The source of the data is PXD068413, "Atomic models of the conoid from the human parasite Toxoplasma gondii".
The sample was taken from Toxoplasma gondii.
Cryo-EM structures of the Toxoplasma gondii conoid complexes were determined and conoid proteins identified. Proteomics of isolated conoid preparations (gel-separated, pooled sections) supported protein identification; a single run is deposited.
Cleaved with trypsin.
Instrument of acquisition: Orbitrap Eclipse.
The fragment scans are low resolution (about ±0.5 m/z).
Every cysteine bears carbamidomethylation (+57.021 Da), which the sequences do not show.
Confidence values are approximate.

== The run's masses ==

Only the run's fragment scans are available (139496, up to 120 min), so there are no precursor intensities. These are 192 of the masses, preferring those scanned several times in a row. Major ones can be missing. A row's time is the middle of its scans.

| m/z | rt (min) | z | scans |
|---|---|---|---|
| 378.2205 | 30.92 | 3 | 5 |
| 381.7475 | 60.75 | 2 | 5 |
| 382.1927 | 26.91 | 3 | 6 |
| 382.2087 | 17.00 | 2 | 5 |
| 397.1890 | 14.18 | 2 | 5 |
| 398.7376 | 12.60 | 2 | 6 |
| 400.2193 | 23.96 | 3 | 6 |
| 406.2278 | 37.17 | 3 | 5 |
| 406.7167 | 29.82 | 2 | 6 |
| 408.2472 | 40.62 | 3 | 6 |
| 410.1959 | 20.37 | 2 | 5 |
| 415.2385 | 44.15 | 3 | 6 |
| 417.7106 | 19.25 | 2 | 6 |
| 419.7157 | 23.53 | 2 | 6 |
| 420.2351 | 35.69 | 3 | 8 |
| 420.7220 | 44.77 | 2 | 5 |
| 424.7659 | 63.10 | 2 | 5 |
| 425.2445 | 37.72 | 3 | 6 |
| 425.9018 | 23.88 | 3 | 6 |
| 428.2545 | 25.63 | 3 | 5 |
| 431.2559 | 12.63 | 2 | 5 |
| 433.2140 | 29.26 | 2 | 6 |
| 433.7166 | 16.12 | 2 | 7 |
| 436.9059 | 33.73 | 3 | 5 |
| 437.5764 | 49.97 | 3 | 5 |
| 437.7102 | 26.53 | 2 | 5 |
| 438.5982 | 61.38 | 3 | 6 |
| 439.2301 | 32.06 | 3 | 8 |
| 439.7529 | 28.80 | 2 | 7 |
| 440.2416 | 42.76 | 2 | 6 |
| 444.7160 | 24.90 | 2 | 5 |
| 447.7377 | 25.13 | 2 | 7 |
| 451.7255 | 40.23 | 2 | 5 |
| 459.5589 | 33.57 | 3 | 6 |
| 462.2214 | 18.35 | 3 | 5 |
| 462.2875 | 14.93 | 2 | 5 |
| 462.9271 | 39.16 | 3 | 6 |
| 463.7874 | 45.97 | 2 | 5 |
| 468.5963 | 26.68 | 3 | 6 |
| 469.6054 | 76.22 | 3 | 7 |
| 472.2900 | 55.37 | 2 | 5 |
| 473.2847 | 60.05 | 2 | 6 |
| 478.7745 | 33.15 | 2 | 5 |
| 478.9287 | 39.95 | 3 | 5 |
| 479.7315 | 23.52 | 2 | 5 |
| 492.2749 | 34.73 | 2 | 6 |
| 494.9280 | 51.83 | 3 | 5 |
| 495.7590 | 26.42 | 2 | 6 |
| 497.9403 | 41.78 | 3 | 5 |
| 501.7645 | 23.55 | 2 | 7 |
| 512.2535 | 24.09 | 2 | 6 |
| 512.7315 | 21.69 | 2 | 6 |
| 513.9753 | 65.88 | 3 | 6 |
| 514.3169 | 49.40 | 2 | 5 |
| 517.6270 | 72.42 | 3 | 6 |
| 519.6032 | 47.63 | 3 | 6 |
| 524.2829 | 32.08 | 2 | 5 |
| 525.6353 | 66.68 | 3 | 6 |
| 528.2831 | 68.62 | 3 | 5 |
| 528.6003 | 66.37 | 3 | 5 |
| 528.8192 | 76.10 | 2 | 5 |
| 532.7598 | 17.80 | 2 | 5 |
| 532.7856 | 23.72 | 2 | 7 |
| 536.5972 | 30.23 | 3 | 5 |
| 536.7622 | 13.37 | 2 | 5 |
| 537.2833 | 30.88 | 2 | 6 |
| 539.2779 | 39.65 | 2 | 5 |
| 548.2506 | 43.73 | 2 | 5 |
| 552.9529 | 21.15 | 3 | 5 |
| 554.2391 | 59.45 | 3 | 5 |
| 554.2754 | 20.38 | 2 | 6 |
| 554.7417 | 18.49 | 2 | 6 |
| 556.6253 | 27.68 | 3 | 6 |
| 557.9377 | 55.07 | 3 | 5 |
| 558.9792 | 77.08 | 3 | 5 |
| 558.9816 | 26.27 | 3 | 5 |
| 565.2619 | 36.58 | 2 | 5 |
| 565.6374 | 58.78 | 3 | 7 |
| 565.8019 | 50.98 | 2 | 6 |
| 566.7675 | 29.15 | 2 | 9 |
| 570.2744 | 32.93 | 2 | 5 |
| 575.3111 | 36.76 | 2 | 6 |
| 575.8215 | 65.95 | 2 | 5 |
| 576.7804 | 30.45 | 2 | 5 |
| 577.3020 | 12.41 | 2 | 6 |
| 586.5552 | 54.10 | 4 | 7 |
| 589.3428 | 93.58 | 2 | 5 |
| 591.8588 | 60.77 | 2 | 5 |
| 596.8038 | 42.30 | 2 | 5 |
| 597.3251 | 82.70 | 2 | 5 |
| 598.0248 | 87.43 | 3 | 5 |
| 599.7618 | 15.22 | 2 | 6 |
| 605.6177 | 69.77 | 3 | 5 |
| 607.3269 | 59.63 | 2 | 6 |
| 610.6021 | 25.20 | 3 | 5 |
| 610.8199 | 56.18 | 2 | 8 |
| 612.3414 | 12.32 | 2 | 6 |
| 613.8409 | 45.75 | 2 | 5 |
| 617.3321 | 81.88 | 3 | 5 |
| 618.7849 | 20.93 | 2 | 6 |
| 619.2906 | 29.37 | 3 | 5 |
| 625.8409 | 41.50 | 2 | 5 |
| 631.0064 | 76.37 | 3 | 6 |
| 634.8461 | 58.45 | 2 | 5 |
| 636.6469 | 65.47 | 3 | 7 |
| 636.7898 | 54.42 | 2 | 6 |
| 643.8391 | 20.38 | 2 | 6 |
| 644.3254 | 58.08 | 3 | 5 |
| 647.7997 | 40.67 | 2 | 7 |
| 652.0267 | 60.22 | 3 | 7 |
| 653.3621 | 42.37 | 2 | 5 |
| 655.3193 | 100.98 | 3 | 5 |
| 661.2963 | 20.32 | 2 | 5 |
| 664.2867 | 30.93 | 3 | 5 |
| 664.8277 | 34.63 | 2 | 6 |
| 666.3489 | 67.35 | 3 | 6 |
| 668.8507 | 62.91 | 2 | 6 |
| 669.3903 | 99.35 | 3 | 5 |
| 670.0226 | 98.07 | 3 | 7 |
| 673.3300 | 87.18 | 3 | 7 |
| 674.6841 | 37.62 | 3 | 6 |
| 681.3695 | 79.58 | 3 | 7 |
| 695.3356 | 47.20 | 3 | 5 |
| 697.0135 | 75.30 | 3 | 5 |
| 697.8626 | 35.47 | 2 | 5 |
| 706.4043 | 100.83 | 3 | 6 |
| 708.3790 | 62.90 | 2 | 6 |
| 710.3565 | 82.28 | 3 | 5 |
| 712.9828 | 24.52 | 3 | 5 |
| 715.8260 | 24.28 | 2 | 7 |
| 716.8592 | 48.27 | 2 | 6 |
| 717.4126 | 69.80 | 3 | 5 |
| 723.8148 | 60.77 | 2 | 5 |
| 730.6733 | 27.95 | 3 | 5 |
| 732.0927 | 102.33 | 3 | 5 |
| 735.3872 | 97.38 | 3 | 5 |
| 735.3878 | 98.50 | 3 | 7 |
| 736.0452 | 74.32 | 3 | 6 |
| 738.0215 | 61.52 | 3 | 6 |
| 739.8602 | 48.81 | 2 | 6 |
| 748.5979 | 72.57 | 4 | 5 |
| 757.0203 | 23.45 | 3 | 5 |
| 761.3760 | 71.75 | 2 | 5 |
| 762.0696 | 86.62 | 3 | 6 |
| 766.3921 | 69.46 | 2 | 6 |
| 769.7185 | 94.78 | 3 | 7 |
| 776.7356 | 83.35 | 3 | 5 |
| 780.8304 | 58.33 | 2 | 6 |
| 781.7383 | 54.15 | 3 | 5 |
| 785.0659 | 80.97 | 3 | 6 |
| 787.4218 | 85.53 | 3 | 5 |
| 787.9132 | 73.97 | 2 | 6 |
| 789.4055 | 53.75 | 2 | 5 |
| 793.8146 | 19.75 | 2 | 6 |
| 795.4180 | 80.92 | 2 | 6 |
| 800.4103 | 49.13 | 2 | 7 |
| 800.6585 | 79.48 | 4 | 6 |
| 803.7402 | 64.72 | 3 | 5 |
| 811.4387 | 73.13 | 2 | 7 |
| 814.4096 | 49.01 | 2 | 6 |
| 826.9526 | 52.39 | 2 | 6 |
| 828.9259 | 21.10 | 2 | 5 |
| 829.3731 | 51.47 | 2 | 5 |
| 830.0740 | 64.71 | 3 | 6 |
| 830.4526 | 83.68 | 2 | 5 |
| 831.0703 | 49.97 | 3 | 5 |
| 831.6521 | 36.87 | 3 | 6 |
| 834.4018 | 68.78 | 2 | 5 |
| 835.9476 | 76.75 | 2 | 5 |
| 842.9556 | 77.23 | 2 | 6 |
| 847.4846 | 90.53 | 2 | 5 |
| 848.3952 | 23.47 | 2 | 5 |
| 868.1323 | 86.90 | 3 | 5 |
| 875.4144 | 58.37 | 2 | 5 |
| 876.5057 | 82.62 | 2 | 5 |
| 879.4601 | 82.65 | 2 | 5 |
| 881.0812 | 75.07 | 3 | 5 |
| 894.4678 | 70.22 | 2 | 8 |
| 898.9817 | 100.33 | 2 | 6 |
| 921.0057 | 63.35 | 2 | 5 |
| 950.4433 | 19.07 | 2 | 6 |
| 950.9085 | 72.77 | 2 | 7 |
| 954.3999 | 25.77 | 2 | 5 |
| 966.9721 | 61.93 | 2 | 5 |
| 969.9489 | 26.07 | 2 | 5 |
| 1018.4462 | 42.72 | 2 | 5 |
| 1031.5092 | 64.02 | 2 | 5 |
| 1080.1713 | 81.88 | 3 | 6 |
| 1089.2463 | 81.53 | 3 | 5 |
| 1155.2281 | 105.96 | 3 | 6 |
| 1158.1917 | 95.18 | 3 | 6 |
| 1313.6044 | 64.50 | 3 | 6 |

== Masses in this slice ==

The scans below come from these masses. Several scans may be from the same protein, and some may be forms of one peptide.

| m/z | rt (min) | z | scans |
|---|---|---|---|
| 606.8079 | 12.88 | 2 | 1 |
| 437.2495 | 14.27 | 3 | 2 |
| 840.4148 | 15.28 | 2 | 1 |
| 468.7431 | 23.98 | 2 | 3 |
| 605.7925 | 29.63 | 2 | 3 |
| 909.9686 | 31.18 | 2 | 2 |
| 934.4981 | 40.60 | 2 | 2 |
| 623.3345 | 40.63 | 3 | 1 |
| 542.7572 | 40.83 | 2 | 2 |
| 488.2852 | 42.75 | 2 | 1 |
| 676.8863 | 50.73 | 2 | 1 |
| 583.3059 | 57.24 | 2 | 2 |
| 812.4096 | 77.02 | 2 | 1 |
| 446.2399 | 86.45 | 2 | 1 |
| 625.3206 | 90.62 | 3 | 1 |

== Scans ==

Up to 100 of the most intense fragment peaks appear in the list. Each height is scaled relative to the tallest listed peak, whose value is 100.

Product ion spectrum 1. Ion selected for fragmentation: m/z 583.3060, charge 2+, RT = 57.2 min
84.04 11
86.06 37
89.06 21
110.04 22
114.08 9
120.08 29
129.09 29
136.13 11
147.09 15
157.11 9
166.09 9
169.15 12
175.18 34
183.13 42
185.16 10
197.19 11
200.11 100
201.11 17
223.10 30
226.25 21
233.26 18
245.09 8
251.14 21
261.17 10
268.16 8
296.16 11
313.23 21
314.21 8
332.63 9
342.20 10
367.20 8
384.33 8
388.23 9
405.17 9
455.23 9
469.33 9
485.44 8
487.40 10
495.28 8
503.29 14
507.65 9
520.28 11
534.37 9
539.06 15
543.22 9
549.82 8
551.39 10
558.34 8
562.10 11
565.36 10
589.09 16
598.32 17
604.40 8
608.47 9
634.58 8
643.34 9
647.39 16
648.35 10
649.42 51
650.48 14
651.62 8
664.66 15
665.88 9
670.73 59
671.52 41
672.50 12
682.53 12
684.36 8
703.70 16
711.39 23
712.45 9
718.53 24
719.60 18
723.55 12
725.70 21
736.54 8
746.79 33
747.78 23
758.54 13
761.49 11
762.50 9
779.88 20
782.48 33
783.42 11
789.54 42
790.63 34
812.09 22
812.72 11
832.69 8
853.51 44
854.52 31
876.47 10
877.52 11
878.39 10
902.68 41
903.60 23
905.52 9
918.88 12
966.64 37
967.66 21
Peak labels:
- y1 +R, 175.18
- y3 +M[Oxidation]F, 469.33
- y4 +E, 598.32
- y5 +L, 711.39
- y6 +A, 782.48
- y7 +A, 853.51
- y8 +I, 966.64
- b2 +AQ, 200.11
- b3 +I, 313.23
- b4 +A, 384.33
- b5 +A, 455.23
- y1-H2O, 157.11
- b2-NH3, 183.13
- b3-NH3, 296.16
- b4-NH3, 367.20
- b6-NH3, 551.39
- imm L/I, 86.06
- imm F, 120.08
- y5 isotope, 712.45
- y6 isotope, 783.42
- y7 isotope, 854.52
- y8 isotope, 967.66
Suggested sequence: AQIAALEM[Oxidation]FR, 99%

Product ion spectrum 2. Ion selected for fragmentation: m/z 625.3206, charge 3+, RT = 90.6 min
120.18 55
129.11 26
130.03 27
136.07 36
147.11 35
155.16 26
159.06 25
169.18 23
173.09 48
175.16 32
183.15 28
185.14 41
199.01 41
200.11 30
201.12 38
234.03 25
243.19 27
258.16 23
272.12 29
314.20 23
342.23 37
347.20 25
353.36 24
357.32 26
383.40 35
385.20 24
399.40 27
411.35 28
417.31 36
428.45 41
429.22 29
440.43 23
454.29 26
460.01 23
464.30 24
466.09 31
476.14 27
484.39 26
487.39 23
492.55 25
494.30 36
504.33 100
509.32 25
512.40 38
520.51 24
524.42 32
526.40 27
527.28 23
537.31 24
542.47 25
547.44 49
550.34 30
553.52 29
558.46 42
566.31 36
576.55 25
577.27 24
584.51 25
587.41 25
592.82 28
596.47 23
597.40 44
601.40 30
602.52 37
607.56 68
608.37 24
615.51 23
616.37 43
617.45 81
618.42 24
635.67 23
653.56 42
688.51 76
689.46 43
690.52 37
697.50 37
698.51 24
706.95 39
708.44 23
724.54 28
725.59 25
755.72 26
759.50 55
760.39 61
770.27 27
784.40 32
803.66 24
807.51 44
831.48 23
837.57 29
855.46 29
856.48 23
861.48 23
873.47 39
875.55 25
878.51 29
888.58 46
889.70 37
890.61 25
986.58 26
Peak labels:
- y1 +K, 147.11
- y4 +AAQ, 417.31
- y5 +S, 504.33
- y6 +L, 617.45
- y7 +A, 688.51
- y8 +A, 759.50
- y9 +E, 888.58
- y17^2+, 837.57
- b2 +EA, 201.12
- b3 +A, 272.12
- b9, 873.47
- b10 +L, 986.58
- b11^2+ +E, 558.46
- b2-H2O, 183.15
- b8-H2O, 784.40
- b9-H2O^2+, 428.45
- a2, 173.09
- b9-H2O or b18-H2O^2+, 855.46
- y6 isotope, 618.42
- y7 isotope, 689.46
Suggested sequence: EAANSEISALEAALSAAQK, 99%

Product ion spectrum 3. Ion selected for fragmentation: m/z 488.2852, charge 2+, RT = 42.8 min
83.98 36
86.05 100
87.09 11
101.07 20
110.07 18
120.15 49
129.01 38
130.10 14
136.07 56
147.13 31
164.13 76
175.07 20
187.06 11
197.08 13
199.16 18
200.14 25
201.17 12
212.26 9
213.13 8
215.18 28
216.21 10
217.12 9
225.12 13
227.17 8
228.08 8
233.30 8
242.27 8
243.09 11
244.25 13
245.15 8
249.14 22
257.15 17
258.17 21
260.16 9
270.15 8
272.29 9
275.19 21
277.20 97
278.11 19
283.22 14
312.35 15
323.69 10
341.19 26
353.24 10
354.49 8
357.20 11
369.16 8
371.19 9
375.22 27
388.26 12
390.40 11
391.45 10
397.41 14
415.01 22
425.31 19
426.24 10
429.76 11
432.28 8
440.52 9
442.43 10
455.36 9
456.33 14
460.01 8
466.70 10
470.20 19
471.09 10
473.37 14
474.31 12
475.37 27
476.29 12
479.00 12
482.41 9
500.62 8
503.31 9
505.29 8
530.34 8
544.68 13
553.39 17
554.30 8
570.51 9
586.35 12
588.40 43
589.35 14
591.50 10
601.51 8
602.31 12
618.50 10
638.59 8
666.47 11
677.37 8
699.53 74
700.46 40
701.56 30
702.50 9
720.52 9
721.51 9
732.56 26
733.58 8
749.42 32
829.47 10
Peak labels: nothing assigned
Suggested sequence: no confident match

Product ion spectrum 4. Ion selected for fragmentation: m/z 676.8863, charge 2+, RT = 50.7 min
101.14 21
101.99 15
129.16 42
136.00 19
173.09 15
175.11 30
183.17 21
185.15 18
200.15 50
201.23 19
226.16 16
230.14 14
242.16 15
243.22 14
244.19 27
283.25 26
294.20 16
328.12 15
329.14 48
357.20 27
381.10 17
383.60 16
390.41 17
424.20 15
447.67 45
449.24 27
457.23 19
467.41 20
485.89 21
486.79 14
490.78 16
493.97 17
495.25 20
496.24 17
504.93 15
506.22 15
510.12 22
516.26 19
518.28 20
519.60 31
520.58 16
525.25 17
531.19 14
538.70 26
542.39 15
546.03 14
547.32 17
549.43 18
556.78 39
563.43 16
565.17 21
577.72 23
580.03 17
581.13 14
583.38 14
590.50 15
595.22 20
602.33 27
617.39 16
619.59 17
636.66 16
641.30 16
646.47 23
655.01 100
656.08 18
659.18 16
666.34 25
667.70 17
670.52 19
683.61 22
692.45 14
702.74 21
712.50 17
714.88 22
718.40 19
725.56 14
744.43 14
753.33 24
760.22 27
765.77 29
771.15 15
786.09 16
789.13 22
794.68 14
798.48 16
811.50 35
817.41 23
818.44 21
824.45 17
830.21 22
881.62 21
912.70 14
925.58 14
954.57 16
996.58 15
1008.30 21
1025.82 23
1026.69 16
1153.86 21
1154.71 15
Peak labels:
- y1 +R, 175.11
- y3 +PG, 329.14
- y4 +Q, 457.23
- y6 +LL, 683.61
- y7 +Q, 811.50
- y9 +TL, 1025.82
- y10 +Q, 1153.86
- b2 +AQ, 200.15
- b3 +Q, 328.12
- b5 +TL, 542.39
- b6 +Q, 670.52
- b2-NH3, 183.17
- b5-NH3, 525.25
- y9 isotope, 1026.69
- y10 isotope, 1154.71
Suggested sequence: AQQTLQLLQPGR, 99%

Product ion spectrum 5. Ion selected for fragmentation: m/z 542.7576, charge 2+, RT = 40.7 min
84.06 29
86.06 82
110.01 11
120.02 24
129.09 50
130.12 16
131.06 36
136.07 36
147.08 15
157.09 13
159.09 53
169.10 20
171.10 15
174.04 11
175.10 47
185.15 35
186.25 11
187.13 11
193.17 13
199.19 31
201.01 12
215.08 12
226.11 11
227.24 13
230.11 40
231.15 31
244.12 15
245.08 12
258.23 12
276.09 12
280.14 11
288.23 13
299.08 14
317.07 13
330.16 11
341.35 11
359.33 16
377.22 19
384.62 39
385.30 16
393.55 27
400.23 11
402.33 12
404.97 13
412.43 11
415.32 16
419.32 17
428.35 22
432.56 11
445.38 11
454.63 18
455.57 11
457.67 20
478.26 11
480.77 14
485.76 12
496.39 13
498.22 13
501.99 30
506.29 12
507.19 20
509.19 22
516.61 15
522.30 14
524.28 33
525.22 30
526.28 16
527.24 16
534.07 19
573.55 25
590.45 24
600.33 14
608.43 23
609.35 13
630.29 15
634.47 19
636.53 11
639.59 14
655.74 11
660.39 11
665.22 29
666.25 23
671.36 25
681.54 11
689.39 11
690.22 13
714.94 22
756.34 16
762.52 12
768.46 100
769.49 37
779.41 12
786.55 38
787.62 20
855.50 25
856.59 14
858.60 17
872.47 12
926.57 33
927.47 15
Peak labels:
- y1 +R, 175.10
- y3 +SD, 377.22
- y4 +F, 524.28
- y5 +F, 671.36
- y6 +P, 768.46
- y6^2+, 384.62
- y7 +S, 855.50
- y7^2+, 428.35
- y8 +A, 926.57
- b2 +SA, 159.09
- b3 +A, 230.11
- y4-H2O, 506.29
- b4-H2O, 299.08
- a2, 131.06
- precursor-H2O^2+, 534.07
- imm F, 120.02
- y6 isotope, 769.49
- y7 isotope, 856.59
- y8 isotope, 927.47
Suggested sequence: SAASPFFSDR, 99%

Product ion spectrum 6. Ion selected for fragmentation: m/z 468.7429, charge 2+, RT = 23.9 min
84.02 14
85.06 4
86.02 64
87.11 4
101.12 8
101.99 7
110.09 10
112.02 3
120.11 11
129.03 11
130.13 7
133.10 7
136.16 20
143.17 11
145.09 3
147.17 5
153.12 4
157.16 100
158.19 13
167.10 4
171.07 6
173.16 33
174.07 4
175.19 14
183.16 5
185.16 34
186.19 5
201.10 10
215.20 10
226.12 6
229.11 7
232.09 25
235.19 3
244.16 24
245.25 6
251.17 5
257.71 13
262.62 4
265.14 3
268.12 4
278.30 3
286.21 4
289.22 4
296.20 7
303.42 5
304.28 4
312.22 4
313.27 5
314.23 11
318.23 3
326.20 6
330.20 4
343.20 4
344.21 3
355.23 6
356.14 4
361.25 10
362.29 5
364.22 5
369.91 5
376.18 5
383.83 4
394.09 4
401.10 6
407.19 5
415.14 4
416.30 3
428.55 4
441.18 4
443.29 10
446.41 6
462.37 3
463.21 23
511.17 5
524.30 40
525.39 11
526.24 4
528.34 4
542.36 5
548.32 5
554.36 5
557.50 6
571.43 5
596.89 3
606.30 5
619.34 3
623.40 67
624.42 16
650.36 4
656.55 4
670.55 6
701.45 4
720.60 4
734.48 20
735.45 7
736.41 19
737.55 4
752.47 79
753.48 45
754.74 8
Peak labels:
- y1 +R, 175.19
- y2 +G, 232.09
- y3 +E, 361.25
- y4 +Y, 524.30
- y5 +V, 623.40
- y6 +E, 752.47
- b2 +AI, 185.16
- b3 +E, 314.23
- y2-NH3, 215.20
- y3-H2O, 343.20
- y5-NH3, 606.30
- b2-H2O, 167.10
- b3-H2O, 296.20
- a3, 286.21
- a2 or y1-H2O, 157.16
- y6-H2O or a7, 734.48
- imm L/I, 86.02
- imm Y, 136.16
- y4 isotope, 525.39
- y5 isotope, 624.42
- y6 isotope, 753.48
Suggested sequence: AIEVYEGR, 99%

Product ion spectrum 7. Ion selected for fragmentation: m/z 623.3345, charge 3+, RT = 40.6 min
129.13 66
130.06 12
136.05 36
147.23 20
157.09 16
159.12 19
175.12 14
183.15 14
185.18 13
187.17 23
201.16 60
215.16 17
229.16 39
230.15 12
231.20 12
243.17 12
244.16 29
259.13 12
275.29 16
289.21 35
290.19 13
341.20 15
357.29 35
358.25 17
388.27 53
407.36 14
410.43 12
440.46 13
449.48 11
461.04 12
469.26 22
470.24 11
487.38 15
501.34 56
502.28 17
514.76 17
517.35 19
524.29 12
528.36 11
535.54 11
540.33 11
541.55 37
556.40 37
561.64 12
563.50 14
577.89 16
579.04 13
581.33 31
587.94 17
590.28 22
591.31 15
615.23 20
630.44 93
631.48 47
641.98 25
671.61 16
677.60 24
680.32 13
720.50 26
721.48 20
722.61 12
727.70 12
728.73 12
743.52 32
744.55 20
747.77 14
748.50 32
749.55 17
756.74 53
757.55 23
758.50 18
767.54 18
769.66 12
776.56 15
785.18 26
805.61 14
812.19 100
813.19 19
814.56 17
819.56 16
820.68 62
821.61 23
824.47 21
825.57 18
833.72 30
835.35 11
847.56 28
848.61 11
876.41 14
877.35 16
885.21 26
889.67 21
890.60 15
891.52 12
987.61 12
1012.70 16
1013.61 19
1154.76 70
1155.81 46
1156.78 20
Peak labels:
- y1 +R, 175.12
- y3 +GG, 289.21
- y4 +V, 388.27
- y5 +I, 501.34
- y6 +E, 630.44
- y7 +I, 743.52
- y8 +A, 814.56
- y11 +PNE, 1154.76
- y11^2+, 577.89
- y12^2+ +K, 641.98
- y13^2+ +A, 677.60
- y15^2+ +GT, 756.74
- y16^2+ +Q, 820.68
- y17^2+ +E, 885.21
- b2 +VE, 229.16
- b3 +Q, 357.29
- b11^2+, 563.50
- b17^2+, 847.56
- y2-NH3, 215.16
- a2, 201.16
- y5 isotope, 502.28
- y6 isotope, 631.48
- y11 isotope, 1155.81
Suggested sequence: VEQGTAKPNEAIEIVGGR, 99%

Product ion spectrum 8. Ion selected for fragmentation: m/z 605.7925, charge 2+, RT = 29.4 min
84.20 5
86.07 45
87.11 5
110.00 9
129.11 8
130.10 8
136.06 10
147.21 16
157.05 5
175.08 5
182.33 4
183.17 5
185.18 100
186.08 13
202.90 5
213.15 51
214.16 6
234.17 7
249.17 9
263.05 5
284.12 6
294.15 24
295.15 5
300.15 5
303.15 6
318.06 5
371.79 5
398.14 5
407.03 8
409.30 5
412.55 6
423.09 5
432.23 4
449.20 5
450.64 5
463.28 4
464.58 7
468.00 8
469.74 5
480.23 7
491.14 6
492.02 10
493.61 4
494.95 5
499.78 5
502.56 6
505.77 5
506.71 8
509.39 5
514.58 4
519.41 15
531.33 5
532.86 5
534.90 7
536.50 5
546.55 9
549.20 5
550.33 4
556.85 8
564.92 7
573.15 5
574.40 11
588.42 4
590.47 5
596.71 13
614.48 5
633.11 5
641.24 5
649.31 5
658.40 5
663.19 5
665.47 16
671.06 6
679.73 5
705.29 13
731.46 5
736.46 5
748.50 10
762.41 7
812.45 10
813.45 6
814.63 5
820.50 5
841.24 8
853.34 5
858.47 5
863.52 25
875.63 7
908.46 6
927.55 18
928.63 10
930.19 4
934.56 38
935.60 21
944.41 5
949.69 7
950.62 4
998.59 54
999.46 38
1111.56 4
Peak labels:
- y1 +K, 147.21
- y2 +F, 294.15
- y3 +D, 409.30
- y4 +A, 480.23
- y6 +GQ, 665.47
- y7 +M[Oxidation], 812.45
- y7^2+, 407.03
- y8 +D, 927.55
- y9 +A, 998.59
- y10 +L, 1111.56
- b2 +VL, 213.15
- b5 +ADM[Oxidation], 546.55
- b7 +GQ, 731.46
- y1-NH3, 130.10
- y4-NH3, 463.28
- y5-H2O, 590.47
- a2, 185.18
- precursor-H2O^2+, 596.71
- imm L/I, 86.07
- y7 isotope, 813.45
- y8 isotope, 928.63
- y9 isotope, 999.46
Suggested sequence: VLADM[Oxidation]GQADFK, 99%

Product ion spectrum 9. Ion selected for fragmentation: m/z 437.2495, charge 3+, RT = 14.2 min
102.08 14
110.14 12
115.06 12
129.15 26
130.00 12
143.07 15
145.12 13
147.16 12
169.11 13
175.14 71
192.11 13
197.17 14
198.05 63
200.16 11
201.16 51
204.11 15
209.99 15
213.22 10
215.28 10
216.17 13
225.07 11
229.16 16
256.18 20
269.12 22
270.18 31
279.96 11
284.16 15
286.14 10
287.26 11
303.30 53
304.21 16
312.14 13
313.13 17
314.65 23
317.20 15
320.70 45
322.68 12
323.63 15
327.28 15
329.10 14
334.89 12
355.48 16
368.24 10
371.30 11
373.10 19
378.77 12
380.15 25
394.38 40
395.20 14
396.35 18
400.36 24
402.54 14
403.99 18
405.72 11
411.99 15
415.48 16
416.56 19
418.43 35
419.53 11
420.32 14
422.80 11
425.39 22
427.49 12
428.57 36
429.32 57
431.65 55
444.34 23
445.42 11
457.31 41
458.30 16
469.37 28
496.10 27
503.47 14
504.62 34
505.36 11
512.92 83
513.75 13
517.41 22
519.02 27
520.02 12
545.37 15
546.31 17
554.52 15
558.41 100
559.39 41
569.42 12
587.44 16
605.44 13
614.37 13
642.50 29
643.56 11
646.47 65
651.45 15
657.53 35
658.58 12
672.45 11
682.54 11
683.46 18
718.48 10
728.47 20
Peak labels:
- y1 +R, 175.14
- y4 +AVV, 444.34
- y5 +T, 545.37
- y6 +P, 642.50
- y9^2+ +PRE, 512.92
- y10^3+ +R, 394.38
- b2 +ER, 286.14
- b4^2+ +PR, 270.18
- b5^2+ +E, 334.89
- b8^2+ +PTA, 469.37
- b9^2+ +V, 519.02
- a1, 102.08
- y6 isotope, 643.56
Suggested sequence: ERPREPTAVVR, 99%

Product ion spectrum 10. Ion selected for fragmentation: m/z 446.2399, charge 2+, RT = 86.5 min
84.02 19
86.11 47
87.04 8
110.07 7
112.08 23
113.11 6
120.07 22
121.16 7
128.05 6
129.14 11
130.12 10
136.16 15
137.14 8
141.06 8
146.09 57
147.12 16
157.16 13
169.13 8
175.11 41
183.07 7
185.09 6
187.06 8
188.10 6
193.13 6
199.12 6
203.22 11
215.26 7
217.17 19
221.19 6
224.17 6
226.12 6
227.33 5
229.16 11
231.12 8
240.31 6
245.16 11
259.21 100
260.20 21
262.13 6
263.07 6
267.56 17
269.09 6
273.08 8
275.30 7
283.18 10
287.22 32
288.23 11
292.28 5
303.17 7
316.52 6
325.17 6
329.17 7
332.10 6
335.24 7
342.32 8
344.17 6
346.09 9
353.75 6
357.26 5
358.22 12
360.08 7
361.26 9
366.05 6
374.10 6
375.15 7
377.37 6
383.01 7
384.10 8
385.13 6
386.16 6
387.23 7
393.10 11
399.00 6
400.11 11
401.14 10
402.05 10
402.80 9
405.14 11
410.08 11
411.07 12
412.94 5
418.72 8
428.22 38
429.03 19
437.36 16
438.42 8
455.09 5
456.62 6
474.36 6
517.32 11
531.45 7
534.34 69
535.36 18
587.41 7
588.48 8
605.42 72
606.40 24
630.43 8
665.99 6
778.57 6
Peak labels: nothing assigned
Suggested sequence: unassigned

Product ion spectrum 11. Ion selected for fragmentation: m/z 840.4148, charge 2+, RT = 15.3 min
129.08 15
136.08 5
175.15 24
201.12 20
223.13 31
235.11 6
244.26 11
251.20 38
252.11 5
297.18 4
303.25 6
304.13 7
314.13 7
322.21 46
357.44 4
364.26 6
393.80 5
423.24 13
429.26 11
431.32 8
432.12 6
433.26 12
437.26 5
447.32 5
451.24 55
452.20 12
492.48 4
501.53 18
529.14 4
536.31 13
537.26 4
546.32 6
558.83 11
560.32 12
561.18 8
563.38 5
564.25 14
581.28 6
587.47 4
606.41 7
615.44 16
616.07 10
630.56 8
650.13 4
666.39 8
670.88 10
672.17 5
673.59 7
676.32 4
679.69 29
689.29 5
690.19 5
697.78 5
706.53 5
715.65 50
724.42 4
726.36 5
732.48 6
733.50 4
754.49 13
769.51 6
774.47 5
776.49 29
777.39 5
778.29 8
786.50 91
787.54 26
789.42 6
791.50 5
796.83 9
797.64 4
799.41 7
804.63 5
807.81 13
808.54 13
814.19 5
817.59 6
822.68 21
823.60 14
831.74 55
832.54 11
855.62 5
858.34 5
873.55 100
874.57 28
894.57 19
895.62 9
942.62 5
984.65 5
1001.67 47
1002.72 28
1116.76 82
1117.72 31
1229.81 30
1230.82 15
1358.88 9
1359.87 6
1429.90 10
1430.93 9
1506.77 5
Peak labels:
- y1 +R, 175.15
- y2 +K, 303.25
- y3 +Q, 431.32
- y4 +E, 560.32
- y6 +PE, 786.50
- y7 +S, 873.55
- y8 +K, 1001.67
- y8^2+, 501.53
- y9 +D, 1116.76
- y9^2+, 558.83
- y10 +I, 1229.81
- y10^2+, 615.44
- y11 +E, 1358.88
- y12 +A, 1429.90
- y12^2+, 715.65
- b2 +SY, 251.20
- b3 +A, 322.21
- b4 +E, 451.24
- b5 +I, 564.25
- b8 +DKS, 894.57
- y6-NH3, 769.51
- y7-H2O, 855.62
- y8-NH3, 984.65
- b3-H2O, 304.13
- b4-H2O, 433.26
- b5-H2O, 546.32
- b7-H2O, 789.42
- a2, 223.13
- a4, 423.24
- a5, 536.31
- precursor-H2O^2+, 831.74
- imm Y, 136.08
- b4 isotope, 452.20
- y6 isotope, 787.54
- y7 isotope, 874.57
- b8 isotope, 895.62
- y8 isotope, 1002.72
- y9 isotope, 1117.72
- y10 isotope, 1230.82
- y11 isotope, 1359.87
- y12 isotope, 1430.93
Suggested sequence: SYAEIDKSPEEQKR, 99%

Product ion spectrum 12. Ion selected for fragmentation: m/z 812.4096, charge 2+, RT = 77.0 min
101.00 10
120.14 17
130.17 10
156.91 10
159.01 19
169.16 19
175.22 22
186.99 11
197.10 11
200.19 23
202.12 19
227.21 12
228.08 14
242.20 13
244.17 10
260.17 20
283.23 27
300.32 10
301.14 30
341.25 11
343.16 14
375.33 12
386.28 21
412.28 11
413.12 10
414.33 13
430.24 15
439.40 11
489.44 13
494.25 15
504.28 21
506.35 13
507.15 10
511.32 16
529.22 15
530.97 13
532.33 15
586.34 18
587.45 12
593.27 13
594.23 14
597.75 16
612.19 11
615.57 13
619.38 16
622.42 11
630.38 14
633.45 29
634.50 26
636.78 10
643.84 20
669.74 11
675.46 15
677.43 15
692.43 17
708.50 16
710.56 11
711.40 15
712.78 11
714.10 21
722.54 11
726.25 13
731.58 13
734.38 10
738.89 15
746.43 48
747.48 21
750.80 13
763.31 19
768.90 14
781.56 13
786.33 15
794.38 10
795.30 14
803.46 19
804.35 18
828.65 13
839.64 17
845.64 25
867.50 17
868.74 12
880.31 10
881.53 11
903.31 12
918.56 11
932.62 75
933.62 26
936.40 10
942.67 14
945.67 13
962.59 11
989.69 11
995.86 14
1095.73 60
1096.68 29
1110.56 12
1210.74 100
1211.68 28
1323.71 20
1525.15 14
Peak labels:
- y2 +LK, 260.17
- y3 +D, 375.33
- y4 +E, 504.28
- y5 +E, 633.45
- y6 +L, 746.43
- y7 +V, 845.64
- y8 +S, 932.62
- y9 +Y, 1095.73
- y10 +D, 1210.74
- y11 +L, 1323.71
- b2 +VS, 186.99
- b3 +N, 301.14
- b4 +L, 414.33
- b5 +D, 529.22
- b6 +Y, 692.43
- y1-NH3, 130.17
- y2-H2O, 242.20
- b2-H2O, 169.16
- b3-H2O, 283.23
- b5-H2O, 511.32
- b6-NH3, 675.46
- a4, 386.28
- precursor-H2O^2+, 803.46
- y6 isotope, 747.48
- y8 isotope, 933.62
- y9 isotope, 1096.68
- y10 isotope, 1211.68
Suggested sequence: VSNLDYSVLEEDLK, 99%

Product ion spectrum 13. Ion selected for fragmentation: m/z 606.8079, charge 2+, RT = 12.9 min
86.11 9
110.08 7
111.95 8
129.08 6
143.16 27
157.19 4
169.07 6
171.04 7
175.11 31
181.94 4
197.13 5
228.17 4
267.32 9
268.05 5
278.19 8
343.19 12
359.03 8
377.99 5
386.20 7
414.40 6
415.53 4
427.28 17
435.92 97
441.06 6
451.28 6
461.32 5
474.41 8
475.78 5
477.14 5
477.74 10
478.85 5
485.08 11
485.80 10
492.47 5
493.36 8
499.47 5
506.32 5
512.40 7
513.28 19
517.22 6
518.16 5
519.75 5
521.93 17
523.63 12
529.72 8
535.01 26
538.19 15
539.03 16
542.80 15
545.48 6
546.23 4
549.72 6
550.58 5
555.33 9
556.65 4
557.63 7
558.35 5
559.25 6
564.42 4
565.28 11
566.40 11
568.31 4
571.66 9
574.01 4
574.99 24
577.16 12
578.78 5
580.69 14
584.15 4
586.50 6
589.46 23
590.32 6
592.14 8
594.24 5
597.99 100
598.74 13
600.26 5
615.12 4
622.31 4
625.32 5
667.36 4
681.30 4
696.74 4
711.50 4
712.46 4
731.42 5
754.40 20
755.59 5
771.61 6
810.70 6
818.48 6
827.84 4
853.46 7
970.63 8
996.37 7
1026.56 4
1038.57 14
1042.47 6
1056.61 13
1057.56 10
Peak labels: nothing assigned
Suggested sequence: not identified

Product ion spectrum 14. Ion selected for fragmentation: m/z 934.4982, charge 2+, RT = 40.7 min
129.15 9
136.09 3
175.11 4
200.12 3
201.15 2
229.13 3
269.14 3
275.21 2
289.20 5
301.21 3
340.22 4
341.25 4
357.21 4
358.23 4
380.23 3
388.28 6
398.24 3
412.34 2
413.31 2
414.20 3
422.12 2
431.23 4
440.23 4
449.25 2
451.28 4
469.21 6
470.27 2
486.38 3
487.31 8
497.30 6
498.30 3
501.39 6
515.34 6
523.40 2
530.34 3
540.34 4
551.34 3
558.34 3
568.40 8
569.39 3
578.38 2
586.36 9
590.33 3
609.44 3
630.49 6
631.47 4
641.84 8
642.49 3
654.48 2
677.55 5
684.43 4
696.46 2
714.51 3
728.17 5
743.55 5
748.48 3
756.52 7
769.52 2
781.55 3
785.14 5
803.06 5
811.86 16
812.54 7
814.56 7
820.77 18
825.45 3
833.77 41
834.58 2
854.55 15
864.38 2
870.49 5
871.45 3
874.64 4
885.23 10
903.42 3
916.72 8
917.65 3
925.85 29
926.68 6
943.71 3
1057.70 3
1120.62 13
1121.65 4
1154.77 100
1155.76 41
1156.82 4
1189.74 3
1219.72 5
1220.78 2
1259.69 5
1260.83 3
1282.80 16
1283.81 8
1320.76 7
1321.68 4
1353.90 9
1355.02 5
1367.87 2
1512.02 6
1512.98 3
Same neutral mass as scan 7, in a different charge state and at about the same time. Recurring here: that scan's y6, y7, y8, y11, y12^2+, y15^2+, y16^2+ and y17^2+.
Peak labels:
- y1 +R, 175.11
- y3 +GG, 289.20
- y4 +V, 388.28
- y5 +I, 501.39
- y6 +E, 630.49
- y7 +I, 743.55
- y8 +A, 814.56
- y10 +NE, 1057.70
- y11 +P, 1154.77
- y12 +K, 1282.80
- y12^2+, 641.84
- y13 +A, 1353.90
- y15^2+ +GT, 756.52
- y16^2+ +Q, 820.77
- y17^2+ +E, 885.23
- b2 +VE, 229.13
- b3 +Q, 357.21
- b4 +G, 414.20
- b5 +T, 515.34
- b6 +A, 586.36
- b7 +K, 714.51
- b13, 1367.87
- b3-NH3, 340.22
- b5-H2O, 497.30
- b6-H2O, 568.40
- b7-H2O, 696.46
- a5, 487.31
- a6, 558.34
- precursor-H2O^2+, 925.85
- y11 isotope, 1155.76
- y12 isotope, 1283.81
- y13 isotope, 1355.02
Suggested sequence: VEQGTAKPNEAIEIVGGR, 99%

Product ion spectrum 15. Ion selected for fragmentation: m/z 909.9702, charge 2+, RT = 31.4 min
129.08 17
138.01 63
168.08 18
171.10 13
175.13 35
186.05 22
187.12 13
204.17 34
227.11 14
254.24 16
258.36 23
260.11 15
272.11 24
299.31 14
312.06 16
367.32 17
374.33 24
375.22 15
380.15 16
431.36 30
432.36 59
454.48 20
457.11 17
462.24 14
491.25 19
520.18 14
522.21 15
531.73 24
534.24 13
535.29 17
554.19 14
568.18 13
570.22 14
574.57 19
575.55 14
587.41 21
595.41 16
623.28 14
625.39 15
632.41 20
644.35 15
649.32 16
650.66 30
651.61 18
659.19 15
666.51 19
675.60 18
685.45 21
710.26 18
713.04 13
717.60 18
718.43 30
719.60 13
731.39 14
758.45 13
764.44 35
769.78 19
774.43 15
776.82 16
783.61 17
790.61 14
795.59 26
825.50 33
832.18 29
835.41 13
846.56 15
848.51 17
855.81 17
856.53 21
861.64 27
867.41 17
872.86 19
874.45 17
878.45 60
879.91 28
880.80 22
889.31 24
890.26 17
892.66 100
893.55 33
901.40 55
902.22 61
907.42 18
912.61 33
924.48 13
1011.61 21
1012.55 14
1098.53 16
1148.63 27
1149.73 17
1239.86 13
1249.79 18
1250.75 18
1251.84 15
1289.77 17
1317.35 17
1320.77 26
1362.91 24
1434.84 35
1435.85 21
Peak labels:
- y1 +R, 175.13
- y4 +TSK, 491.25
- y6 +YE, 783.61
- y7 +E, 912.61
- y8 +V, 1011.61
- y9 +H, 1148.63
- y10 +T, 1249.79
- y10^2+, 625.39
- y11 +A, 1320.77
- y12 +N, 1434.84
- y13^2+ +I, 774.43
- b2 +GI, 171.10
- b3 +T, 272.11
- b6 +INA, 570.22
- b9 +THV, 907.42
- b3-H2O, 254.24
- b4-H2O, 367.32
- precursor-H2O^2+, 901.40
- y8 isotope, 1012.55
- y9 isotope, 1149.73
- y10 isotope, 1250.75
- y12 isotope, 1435.85
Suggested sequence: GITINATHVEYETSKR, 99%

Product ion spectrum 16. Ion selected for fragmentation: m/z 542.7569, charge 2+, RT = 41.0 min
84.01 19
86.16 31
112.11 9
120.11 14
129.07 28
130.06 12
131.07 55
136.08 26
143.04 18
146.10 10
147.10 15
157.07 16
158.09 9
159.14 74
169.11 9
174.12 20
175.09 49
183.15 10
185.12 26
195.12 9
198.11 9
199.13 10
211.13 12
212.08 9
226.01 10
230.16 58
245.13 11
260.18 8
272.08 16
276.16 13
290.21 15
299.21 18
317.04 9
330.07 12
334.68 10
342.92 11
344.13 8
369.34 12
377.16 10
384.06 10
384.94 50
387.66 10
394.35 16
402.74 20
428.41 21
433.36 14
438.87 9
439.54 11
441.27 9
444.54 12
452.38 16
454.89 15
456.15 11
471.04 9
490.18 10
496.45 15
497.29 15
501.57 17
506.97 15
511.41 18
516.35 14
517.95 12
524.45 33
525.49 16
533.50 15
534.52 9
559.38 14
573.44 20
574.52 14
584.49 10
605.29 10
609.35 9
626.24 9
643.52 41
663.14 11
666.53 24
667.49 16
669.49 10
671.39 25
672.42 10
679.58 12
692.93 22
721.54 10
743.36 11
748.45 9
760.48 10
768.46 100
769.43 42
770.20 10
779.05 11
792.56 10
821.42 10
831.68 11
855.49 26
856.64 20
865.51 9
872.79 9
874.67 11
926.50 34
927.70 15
Same precursor as scan 5 and at about the same time. The peaks in common include scan 5's y1, y3, y4, y5, y6, y6^2+, y7 and y8.
Peak labels:
- y1 +R, 175.09
- y2 +D, 290.21
- y3 +S, 377.16
- y4 +F, 524.45
- y5 +F, 671.39
- y6 +P, 768.46
- y6^2+, 384.94
- y7 +S, 855.49
- y8 +A, 926.50
- b2 +SA, 159.14
- b3 +A, 230.16
- b4-H2O, 299.21
- a2, 131.07
- imm F, 120.11
- y5 isotope, 672.42
- y6 isotope, 769.43
Suggested sequence: SAASPFFSDR, 99%

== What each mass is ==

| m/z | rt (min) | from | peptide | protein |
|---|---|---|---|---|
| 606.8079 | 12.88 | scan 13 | unlabelled | - |
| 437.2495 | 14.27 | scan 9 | ERPREPTAVVR | RNA recognition motif-containing protein (A0A125YM76) |
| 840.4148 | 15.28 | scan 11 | SYAEIDKSPEEQKR | Elongation factor Tu (A0A125YJ84) |
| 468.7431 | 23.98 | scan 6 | AIEVYEGR | RNA recognition motif-containing protein (A0A125YM76) |
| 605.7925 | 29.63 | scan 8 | VLADM[Oxidation]GQADFK | Elongation factor Tu (A0A125YJ84) |
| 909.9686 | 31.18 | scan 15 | GITINATHVEYETSKR | Elongation factor Tu (A0A125YJ84) |
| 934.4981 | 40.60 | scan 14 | VEQGTAKPNEAIEIVGGR | Elongation factor Tu (A0A125YJ84) |
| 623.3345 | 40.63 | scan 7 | VEQGTAKPNEAIEIVGGR | Elongation factor Tu (A0A125YJ84) |
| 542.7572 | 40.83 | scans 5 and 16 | SAASPFFSDR | RNA recognition motif-containing protein (A0A125YM76) |
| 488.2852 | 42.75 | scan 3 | unlabelled | - |
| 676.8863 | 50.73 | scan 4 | AQQTLQLLQPGR | Uncharacterized protein (S8FEX8) |
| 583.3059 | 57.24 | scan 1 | AQIAALEM[Oxidation]FR | Elongation factor Tu (A0A125YJ84) |
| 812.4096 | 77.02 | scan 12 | VSNLDYSVLEEDLK | RNA recognition motif-containing protein (A0A125YM76) |
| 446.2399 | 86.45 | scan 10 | unlabelled | - |
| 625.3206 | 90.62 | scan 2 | EAANSEISALEAALSAAQK | Uncharacterized protein (S8FEX8) |

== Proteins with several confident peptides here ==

- Scans 1, 7, 8, 11, 14 and 15: 5 peptides of Elongation factor Tu (TGME49_262380, A0A125YJ84). These scans cover residues 188-228, 387-404 and 410-419 of its 552 residues.
- Scans 2 and 4: 2 peptides of Uncharacterized protein (TGME49_209280, S8FEX8). These scans cover residues 995-1006 and 1207-1225 of its 1600 residues.
- Scans 5, 6, 9, 12 and 16: 4 peptides of RNA recognition motif-containing protein (TGME49_291330, A0A125YM76). These scans cover residues 83-92, 111-135 and 174-181 of its 228 residues.